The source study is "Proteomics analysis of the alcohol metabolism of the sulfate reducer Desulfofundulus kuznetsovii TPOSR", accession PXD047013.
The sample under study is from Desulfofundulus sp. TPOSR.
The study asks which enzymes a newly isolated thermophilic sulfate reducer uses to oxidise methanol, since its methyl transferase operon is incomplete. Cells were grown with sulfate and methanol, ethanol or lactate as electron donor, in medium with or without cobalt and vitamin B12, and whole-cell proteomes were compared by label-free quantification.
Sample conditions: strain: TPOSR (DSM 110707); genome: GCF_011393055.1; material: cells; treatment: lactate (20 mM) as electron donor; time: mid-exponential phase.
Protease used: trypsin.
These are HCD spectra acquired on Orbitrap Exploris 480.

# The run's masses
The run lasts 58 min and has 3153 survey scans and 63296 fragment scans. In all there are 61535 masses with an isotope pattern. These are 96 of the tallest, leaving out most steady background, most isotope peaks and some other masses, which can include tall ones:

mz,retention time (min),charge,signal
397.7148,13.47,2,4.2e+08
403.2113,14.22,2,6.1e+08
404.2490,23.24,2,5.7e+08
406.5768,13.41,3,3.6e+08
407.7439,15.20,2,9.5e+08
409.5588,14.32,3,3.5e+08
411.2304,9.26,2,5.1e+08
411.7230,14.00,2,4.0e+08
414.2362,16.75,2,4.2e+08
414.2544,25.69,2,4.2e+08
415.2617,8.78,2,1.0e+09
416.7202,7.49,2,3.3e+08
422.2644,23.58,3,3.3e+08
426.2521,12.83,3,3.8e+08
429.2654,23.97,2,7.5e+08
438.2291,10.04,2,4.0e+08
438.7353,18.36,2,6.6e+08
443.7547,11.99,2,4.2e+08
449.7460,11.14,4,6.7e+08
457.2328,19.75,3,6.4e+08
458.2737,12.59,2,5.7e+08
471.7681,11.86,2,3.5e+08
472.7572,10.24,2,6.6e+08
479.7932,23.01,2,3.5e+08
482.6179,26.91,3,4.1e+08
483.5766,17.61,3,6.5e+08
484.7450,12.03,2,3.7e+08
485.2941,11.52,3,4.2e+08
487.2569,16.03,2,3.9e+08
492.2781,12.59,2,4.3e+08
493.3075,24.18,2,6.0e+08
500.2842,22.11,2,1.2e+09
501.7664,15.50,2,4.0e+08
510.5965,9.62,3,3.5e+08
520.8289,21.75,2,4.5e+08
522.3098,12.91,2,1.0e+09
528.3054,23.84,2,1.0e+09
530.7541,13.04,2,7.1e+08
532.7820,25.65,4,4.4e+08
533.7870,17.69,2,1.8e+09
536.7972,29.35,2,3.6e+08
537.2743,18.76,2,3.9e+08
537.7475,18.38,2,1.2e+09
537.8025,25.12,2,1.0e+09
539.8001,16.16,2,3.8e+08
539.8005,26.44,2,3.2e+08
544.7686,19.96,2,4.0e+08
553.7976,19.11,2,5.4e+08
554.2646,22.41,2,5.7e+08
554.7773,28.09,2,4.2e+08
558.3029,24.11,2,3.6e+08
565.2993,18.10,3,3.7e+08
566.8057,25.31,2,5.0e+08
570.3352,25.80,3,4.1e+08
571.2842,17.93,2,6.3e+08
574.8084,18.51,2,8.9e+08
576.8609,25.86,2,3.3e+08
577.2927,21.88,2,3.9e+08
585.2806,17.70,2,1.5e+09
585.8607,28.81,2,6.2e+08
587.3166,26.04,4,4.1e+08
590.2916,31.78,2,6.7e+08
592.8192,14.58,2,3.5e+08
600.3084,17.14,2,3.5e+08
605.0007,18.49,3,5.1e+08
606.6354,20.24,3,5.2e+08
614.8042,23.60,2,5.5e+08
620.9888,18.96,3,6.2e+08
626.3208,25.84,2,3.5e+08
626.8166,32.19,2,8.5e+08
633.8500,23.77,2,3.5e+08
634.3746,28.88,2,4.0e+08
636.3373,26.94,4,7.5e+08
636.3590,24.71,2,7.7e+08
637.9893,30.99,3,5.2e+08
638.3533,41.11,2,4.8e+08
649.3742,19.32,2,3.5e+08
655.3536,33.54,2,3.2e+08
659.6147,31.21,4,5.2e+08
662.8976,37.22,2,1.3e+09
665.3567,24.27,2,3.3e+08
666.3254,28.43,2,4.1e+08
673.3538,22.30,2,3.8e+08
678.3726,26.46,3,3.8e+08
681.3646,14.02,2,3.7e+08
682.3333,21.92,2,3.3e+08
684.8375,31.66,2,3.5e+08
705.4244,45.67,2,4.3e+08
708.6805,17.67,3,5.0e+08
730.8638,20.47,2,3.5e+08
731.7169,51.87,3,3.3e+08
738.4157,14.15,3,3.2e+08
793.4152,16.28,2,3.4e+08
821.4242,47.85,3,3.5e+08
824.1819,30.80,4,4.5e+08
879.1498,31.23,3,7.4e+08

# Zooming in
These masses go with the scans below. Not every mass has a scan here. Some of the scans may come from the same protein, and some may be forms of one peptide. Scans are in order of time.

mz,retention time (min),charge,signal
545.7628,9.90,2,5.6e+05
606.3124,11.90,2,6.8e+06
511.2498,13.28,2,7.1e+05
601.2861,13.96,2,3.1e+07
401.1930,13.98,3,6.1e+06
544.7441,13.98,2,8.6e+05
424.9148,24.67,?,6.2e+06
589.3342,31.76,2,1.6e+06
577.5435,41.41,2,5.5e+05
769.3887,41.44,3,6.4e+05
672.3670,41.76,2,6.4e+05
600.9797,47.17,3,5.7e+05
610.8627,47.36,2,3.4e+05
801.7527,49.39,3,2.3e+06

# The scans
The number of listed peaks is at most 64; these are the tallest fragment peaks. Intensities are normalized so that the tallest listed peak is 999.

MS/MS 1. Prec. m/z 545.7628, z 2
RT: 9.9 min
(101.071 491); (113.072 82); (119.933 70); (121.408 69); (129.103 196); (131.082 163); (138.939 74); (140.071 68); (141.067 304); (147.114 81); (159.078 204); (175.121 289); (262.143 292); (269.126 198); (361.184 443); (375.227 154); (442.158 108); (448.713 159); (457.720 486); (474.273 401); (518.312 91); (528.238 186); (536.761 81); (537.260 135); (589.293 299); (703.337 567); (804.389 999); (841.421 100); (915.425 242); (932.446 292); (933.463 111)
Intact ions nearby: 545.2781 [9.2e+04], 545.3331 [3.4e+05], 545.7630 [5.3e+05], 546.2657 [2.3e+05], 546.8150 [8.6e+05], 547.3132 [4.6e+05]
Peak labels:
- 175.121: y1+ +R
- 361.184: y3+ +GE
- 474.273: y4+ +L
- 589.293: y5+ +D
- 703.337: y6+ +N
- 804.389: y7+ +T
- 932.446: y8+ +Q
- 159.078: b2+ +GT
- 915.425: y8-NH3+
- 457.720: y8-H2O++
- 141.067: b2-H2O+
- 269.126: b3-H2O+
- 131.082: a2+
- 536.761: p-H2O++
- 101.071: imm Q
Top candidate: GTQTNDLGER (99%)
Protein: DUF1934 family protein (GFC01_12665, A0A6N7ISQ9, Desulfofundulus thermobenzoicus)

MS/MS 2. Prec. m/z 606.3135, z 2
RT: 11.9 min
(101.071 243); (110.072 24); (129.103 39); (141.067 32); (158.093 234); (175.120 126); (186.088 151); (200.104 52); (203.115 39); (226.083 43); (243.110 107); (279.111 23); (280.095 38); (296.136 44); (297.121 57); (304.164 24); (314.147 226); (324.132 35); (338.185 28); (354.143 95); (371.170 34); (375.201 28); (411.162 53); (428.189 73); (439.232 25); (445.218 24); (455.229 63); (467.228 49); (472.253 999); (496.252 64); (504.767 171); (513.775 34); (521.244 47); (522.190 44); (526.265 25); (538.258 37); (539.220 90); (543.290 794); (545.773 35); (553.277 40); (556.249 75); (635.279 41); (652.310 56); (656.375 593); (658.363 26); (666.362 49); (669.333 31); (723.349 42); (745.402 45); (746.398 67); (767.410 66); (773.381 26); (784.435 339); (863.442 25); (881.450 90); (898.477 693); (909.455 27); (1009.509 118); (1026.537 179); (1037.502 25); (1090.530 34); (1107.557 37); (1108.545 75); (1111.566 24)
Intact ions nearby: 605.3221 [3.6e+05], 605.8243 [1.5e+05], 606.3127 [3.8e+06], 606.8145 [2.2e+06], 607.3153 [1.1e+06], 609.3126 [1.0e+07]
Peak labels:
- 175.120: y1+ +R
- 304.164: y2+ +E
- 375.201: y3+ +A
- 472.253: y4+ +P
- 543.290: y5+ +A
- 656.375: y6+ +L
- 784.435: y7+ +Q
- 898.477: y8+ +N
- 1026.537: y9+ +Q
- 513.775: y9++
- 186.088: b2+ +NA
- 314.147: b3+ +Q
- 428.189: b4+ +N
- 556.249: b5+ +Q
- 669.333: b6+ +L
- 1037.502: b10+
- 455.229: y4-NH3+
- 526.265: y5-NH3+
- 767.410: y7-NH3+
- 881.450: y8-NH3+
- 1009.509: y9-NH3+
- 504.767: y9-H2O++
- 296.136: b3-H2O+
- 297.121: b3-NH3+
- 411.162: b4-NH3+
- 539.220: b5-NH3+
- 652.310: b6-NH3+
- 723.349: b7-NH3+
- 158.093: a2+
- 200.104: internal AQ
- 243.110: internal QN
- 371.170: internal QNQ
- 101.071: imm Q
Top candidate: NAQNQLAPAER (99%)
Protein: Farnesyl diphosphate synthase (SAMN02745219_02213, A0A1M6I681, Desulfofundulus thermosubterraneus)

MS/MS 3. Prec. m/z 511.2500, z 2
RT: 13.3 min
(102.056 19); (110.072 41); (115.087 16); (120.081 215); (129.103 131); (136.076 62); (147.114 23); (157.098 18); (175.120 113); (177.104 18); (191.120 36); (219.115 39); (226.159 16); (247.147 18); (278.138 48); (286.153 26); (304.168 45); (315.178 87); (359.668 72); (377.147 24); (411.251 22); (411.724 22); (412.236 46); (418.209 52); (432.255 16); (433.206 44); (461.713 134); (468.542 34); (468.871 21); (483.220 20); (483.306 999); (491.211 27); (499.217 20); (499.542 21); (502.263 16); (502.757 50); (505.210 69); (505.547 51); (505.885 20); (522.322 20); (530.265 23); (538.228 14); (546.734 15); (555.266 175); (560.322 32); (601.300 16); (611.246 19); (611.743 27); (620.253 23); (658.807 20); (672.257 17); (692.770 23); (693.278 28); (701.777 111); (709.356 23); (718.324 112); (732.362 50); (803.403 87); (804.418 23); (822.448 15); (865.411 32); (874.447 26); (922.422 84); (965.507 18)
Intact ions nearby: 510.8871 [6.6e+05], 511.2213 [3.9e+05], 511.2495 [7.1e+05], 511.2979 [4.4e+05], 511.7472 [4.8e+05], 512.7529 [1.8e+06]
Peak labels:
- 175.120: y1+ +R
- 418.209: y3+ +QD
- 555.266: y4+ +H
- 278.138: y4++
- 718.324: y5+ +Y
- 359.668: y5++
- 865.411: y6+ +F
- 433.206: y6++
- 922.422: y7+ +G
- 461.713: y7++
- 157.098: b2+ +VG
- 304.168: b3+ +F
- 732.362: b6+ +YHQ
- 286.153: b3-H2O+
- 129.103: a2+
- 110.072: imm H
- 120.081: imm F
- 136.076: imm Y
Top candidate: VGFYHQDR (90%)
Protein: PPC domain-containing protein (SAMN02745219_02516, A0A1M6J5Q3, Desulfofundulus thermosubterraneus)

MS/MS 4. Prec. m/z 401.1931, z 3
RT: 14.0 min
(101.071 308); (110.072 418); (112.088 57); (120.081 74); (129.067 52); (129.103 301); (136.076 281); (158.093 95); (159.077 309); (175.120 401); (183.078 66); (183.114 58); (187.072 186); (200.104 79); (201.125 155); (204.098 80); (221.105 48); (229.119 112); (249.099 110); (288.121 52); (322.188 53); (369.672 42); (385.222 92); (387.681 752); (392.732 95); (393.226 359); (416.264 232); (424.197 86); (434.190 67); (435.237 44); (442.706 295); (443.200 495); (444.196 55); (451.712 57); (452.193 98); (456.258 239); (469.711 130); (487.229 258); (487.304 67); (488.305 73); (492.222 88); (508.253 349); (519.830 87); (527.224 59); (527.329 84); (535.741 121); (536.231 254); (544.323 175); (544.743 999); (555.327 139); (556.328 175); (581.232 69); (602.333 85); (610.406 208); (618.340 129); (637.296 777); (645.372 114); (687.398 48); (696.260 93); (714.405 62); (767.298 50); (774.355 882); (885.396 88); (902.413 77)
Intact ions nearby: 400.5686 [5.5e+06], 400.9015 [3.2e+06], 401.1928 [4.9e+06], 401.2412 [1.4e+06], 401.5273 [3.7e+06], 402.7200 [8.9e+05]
Peak labels:
- 175.120: y1+ +R
- 322.188: y2+ +F
- 393.226: y3+ +A
- 508.253: y4+ +D
- 637.296: y5+ +E
- 774.355: y6+ +H
- 387.681: y6++
- 902.413: y7+ +Q
- 451.712: y7++
- 487.229: y8++ +A
- 544.743: y9++ +D
- 229.119: b2+ +ID
- 158.093: y1-NH3+
- 885.396: y7-NH3+
- 442.706: y7-H2O++
- 443.200: y7-NH3++
- 535.741: y9-H2O++
- 536.231: y9-NH3++
- 201.125: a2+
- 159.077: internal DA-CO
- 187.072: internal DA
- 200.104: internal AQ
- 452.193: internal DAQH
- 101.071: imm Q
- 110.072: imm H
- 112.088: imm R-NH3
- 120.081: imm F
Top candidate: IDAQHEDAFR (99%)
Protein: UPF0237 protein SAMN02745219_00113 (SAMN02745219_00113, A0A1M6AEG9, Desulfofundulus thermosubterraneus)

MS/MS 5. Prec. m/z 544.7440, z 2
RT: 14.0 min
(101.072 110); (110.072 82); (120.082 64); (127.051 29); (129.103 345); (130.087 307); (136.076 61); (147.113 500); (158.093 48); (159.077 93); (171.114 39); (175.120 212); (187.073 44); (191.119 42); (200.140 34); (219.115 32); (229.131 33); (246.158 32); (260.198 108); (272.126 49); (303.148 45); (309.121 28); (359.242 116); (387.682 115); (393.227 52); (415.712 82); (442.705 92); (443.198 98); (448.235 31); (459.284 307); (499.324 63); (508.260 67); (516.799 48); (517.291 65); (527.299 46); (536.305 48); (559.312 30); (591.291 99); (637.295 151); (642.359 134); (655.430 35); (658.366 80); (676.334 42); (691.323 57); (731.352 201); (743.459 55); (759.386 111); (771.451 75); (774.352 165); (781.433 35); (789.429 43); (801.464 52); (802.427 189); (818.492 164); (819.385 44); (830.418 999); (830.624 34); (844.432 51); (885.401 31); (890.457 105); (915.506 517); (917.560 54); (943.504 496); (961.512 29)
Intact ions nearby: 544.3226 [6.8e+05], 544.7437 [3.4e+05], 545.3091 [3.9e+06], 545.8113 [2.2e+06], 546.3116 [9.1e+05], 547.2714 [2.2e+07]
Against scan 4, the neutral mass is about 113.08 Da lighter. The two peak together, so the shorter may have broken off the longer in the ion source. Shared peaks include that scan's y1+, y3+, y4+, y5+, y6+ and y6++.
Peak labels:
- 175.120: y1+ +R
- 393.227: y3+ +AF
- 508.260: y4+ +D
- 637.295: y5+ +E
- 774.352: y6+ +H
- 387.682: y6++
- 187.073: b2+ +DA
- 158.093: y1-NH3+
- 885.401: y7-NH3+
- 442.705: y7-H2O++
- 443.198: y7-NH3++
- 159.077: a2+
- 101.072: imm Q
- 110.072: imm H
- 120.082: imm F
Top candidate: DAQHEDAFR (98%)
Protein: UPF0237 protein SAMN02745219_00113 (SAMN02745219_00113, A0A1M6AEG9, Desulfofundulus thermosubterraneus)

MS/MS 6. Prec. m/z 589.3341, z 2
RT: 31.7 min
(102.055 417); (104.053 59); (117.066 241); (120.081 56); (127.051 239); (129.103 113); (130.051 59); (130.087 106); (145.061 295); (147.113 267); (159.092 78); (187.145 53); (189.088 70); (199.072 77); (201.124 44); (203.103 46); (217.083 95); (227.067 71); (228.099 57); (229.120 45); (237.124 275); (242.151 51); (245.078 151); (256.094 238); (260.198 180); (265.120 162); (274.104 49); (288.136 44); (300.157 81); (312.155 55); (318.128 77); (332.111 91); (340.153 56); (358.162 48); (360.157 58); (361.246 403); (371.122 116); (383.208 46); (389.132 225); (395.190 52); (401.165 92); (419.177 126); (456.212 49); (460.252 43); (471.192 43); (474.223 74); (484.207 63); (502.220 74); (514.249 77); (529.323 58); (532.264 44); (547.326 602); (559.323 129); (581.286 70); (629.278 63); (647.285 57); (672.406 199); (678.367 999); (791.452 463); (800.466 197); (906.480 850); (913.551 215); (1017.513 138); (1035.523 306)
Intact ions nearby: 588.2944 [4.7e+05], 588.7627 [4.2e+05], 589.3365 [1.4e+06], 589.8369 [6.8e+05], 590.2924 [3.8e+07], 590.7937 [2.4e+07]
Peak labels:
- 460.252: y4+
- 559.323: y5+ +V
- 672.406: y6+ +I
- 800.466: y7+ +Q
- 913.551: y8+ +L
- 265.120: b2+ +TY
- 237.124: a2+
- 102.055: imm E
Top candidate: TYLQIVEGVR (90%)
Protein: Uncharacterized protein (SAMN02745219_03033, A0A1M6L1G2, Desulfofundulus thermosubterraneus)
Looks chimeric with: GSEDIMWTIK (2+, m/z 590.29): b2+ 145.061, y1+ 147.113, y2+ 260.198, b3+ 274.104, y3+ 361.246, b4+ 389.132, b5+ 502.220, y4+ 547.326, y5+ 678.367, y6+ 791.452, y7+ 906.480, y8+ 1035.523

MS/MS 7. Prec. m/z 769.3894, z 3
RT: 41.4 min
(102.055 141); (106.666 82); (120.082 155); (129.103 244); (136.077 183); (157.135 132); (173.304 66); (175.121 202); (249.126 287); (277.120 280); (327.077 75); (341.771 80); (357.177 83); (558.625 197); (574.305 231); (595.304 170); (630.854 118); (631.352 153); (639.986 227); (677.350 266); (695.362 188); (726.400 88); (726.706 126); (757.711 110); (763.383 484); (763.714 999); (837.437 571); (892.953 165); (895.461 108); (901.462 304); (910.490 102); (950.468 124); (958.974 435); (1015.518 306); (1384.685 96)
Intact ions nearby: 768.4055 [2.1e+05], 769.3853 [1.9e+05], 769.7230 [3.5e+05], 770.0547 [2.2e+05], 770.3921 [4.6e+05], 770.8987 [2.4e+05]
Peak labels:
- 175.121: y1+ +R
- 574.305: y9++
- 630.854: y10++ +L
- 695.362: y11++ +E
- 837.437: y13++ +HF
- 901.462: y14++ +Q
- 958.974: y15++ +D
- 1015.518: y16++ +L
- 677.350: y16+++
- 277.120: b2+ +EF
- 892.953: y14-NH3++
- 950.468: y15-NH3++
- 102.055: a1+
- 249.126: a2+
- 763.383: p-H2O+++
- 763.714: p-NH3+++
- 357.177: internal LDQ
- 120.082: imm F
- 136.077: imm Y
- 631.352: y10++ isotope
Top candidate: EFLDQHFELPYWGELARR (90%)
Protein: 4Fe-4S dicluster domain-containing protein (SAMN02745219_00916, A0A1M6DHD7, Desulfofundulus thermosubterraneus)

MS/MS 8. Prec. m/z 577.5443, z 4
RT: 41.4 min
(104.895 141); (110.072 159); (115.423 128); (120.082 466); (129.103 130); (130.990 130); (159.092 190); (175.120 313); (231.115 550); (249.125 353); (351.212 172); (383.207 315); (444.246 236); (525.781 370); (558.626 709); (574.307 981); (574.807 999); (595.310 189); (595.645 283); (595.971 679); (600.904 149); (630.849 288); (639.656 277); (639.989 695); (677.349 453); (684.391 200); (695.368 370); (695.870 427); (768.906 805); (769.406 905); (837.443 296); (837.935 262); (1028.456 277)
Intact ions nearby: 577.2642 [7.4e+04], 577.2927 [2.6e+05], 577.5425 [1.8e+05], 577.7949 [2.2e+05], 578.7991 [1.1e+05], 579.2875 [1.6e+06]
Peak labels:
- 175.120: y1+ +R
- 351.212: y6++
- 444.246: y7++ +W
- 525.781: y8++ +Y
- 574.307: y9++ +P
- 383.207: y9+++
- 630.849: y10++ +L
- 695.368: y11++ +E
- 768.906: y12++ +F
- 837.443: y13++ +H
- 558.626: y13+++
- 639.656: y15+++ +DQ
- 677.349: y16+++ +L
- 1028.456: b8-H2O+
- 249.125: a2+
- 110.072: imm H
- 120.082: imm F
- 159.092: imm W
- 574.807: y9++ isotope
- 639.989: y15+++ isotope
- 695.870: y11++ isotope
- 769.406: y12++ isotope
Top candidate: EFLDQHFELPYWGELARR isolated at M+1 (99%)
Protein: 4Fe-4S dicluster domain-containing protein (SAMN02745219_00916, A0A1M6DHD7, Desulfofundulus thermosubterraneus)

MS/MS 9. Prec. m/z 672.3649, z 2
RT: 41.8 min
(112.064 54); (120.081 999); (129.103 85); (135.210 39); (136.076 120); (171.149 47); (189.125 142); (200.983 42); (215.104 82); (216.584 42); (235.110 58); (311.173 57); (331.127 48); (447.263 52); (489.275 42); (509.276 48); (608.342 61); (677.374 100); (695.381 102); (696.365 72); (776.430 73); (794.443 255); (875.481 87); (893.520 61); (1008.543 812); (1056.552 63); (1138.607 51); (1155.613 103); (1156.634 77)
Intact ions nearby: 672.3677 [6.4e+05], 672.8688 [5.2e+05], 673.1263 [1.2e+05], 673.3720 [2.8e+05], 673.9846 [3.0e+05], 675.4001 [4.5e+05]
Peak labels:
- 189.125: y2+ +VA
- 509.276: b5+
- 608.342: b6+ +V
- 695.381: b7+ +S
- 794.443: b8+ +V
- 893.520: b9+ +V
- 1008.543: b10+ +D
- 1155.613: b11+ +F
- 677.374: b7-H2O+
- 776.430: b8-H2O+
- 215.104: internal VD
- 311.173: internal PNV
- 120.081: imm F
Top candidate: VPTPNVSVVDFVA (99%)
Protein: Glyceraldehyde-3-phosphate dehydrogenase (SAMN02745219_00590, A0A1M6C463, Desulfofundulus thermosubterraneus)

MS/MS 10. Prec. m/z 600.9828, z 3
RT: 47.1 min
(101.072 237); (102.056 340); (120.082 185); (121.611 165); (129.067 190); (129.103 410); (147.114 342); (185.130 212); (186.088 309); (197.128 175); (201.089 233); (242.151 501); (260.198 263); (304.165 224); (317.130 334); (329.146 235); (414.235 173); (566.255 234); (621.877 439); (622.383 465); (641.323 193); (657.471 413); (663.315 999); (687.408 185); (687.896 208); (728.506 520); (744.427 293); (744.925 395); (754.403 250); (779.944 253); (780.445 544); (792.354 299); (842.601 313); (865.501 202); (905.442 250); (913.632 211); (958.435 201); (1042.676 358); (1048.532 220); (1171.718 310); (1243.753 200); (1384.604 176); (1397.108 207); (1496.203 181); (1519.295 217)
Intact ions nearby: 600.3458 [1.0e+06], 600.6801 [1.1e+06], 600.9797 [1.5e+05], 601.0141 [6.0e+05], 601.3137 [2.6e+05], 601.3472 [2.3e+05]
Peak labels:
- 304.165: y2+ +ER
- 566.255: y4+ +FD
- 663.315: y5+ +P
- 792.354: y6+ +E
- 905.442: y7+ +L
- 129.067: b2+ +AG
- 329.146: b4+ +EA
- 641.323: b8+
- 754.403: b9+ +L
- 201.089: y3-H2O++
- 101.072: a2+
- 242.151: internal AVA
- 102.056: imm E
- 120.082: imm F
Top candidate: AGEAVAAALAALEPFDER (90%)
Protein: Farnesyl diphosphate synthase (SAMN02745219_02213, A0A1M6I681, Desulfofundulus thermosubterraneus)

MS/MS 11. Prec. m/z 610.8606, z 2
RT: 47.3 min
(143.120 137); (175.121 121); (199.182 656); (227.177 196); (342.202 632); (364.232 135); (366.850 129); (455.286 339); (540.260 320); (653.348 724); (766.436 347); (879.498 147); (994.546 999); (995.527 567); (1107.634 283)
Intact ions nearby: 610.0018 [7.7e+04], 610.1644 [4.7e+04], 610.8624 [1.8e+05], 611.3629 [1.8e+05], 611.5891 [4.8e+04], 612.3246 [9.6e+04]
Peak labels:
- 175.121: y1+ +R
- 540.260: y4+ +YMA
- 653.348: y5+ +L
- 766.436: y6+ +I
- 994.546: y8+ +DL
- 1107.634: y9+ +L
- 227.177: b2+ +IL
- 342.202: b3+ +D
- 455.286: b4+ +L
- 199.182: a2+
Top candidate: ILDLILYMAR (99%)
Protein: Glyceraldehyde-3-phosphate dehydrogenase (SAMN02745219_00590, A0A1M6C463, Desulfofundulus thermosubterraneus)

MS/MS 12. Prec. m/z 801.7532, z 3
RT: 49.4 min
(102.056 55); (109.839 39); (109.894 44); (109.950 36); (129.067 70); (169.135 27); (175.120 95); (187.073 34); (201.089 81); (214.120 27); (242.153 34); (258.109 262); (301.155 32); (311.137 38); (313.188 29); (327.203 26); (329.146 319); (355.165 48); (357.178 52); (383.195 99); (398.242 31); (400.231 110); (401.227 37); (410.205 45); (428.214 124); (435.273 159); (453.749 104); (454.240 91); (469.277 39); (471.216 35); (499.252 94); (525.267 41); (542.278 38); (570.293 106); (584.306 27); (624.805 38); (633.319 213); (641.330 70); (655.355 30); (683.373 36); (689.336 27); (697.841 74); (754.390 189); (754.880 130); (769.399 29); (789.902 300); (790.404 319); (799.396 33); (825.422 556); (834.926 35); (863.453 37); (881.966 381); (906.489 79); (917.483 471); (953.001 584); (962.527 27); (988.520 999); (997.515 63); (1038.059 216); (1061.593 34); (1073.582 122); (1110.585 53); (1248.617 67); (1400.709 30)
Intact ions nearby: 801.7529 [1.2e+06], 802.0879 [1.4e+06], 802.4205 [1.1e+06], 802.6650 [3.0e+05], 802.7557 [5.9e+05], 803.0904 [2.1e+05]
Compared with scan 10, this peptide measures about 602.31 Da heavier. Shared peaks include scan 10's b2+, b4+ and b8+. Shifted by that mass: that scan's y2+ to 906.489 (y7+ here).
Peak labels:
- 175.120: y1+ +R
- 435.273: y3+ +FL
- 906.489: y7+
- 453.749: y7++
- 633.319: y10++ +PFD
- 697.841: y11++ +E
- 754.390: y12++ +L
- 789.902: y13++ +A
- 825.422: y14++ +A
- 881.966: y15++ +L
- 917.483: y16++ +A
- 953.001: y17++ +A
- 988.520: y18++ +A
- 1038.059: y19++ +V
- 1073.582: y20++ +A
- 129.067: b2+ +AG
- 258.109: b3+ +E
- 329.146: b4+ +A
- 428.214: b5+ +V
- 499.252: b6+ +A
- 570.293: b7+ +A
- 641.330: b8+ +A
- 1248.617: y10-NH3+
- 624.805: y10-NH3++
- 689.336: y11-NH3++
- 311.137: b4-H2O+
- 410.205: b5-H2O+
- 301.155: a4+
- 187.073: internal GE
- 201.089: internal EA
- 214.120: internal AAA
- 242.153: internal AVA
- 313.188: internal AVAA
- 327.203: internal AAAL
- 357.178: internal GEAV
- 102.056: imm E
- 790.404: y13++ isotope
Top candidate: AGEAVAAALAALEPFDERADFLR (99%)
Protein: Farnesyl diphosphate synthase (SAMN02745219_02213, A0A1M6I681, Desulfofundulus thermosubterraneus)
Looks chimeric with: AADGGLRDALGILDQAAAYGNMVVTVDHVHR (4+, m/z 802.16): y7+ 863.453, y8+ 962.527, b11+ 997.515, y9+ 1061.593

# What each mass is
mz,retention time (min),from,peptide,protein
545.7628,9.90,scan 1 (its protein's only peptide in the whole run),GTQTNDLGER,DUF1934 family protein (A0A6N7ISQ9) (rests on one peptide)
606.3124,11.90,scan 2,NAQNQLAPAER,Farnesyl diphosphate synthase (A0A1M6I681)
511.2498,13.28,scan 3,VGFYHQDR,PPC domain-containing protein (A0A1M6J5Q3)
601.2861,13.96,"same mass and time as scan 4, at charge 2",IDAQHEDAFR,UPF0237 protein SAMN02745219_00113 (A0A1M6AEG9)
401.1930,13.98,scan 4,IDAQHEDAFR,UPF0237 protein SAMN02745219_00113 (A0A1M6AEG9)
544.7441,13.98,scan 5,DAQHEDAFR,UPF0237 protein SAMN02745219_00113 (A0A1M6AEG9)
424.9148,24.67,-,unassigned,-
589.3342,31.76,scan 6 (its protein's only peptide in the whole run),TYLQIVEGVR,Uncharacterized protein (A0A1M6L1G2) (rests on one peptide)
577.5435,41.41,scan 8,EFLDQHFELPYWGELARR isolated at M+1,4Fe-4S dicluster domain-containing protein (A0A1M6DHD7)
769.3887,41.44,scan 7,EFLDQHFELPYWGELARR,4Fe-4S dicluster domain-containing protein (A0A1M6DHD7)
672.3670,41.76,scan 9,VPTPNVSVVDFVA,Glyceraldehyde-3-phosphate dehydrogenase (A0A1M6C463)
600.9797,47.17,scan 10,AGEAVAAALAALEPFDER,Farnesyl diphosphate synthase (A0A1M6I681)
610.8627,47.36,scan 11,ILDLILYMAR,Glyceraldehyde-3-phosphate dehydrogenase (A0A1M6C463)
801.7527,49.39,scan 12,AGEAVAAALAALEPFDERADFLR,Farnesyl diphosphate synthase (A0A1M6I681)

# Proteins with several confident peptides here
- Scans 2, 10 and 12: 3 peptides of Farnesyl diphosphate synthase (SAMN02745219_02213, A0A1M6I681, Desulfofundulus thermosubterraneus). These scans cover residues 128-138 and 263-285 of its 296 residues.
- Scans 4 and 5: 2 peptides of UPF0237 protein SAMN02745219_00113 (SAMN02745219_00113, A0A1M6AEG9, Desulfofundulus thermosubterraneus). These scans cover residues 83-92 of its 97 residues.
- Scans 9 and 11: 2 peptides of Glyceraldehyde-3-phosphate dehydrogenase (SAMN02745219_00590, A0A1M6C463, Desulfofundulus thermosubterraneus). These scans cover residues 242-254 and 331-340 of its 343 residues.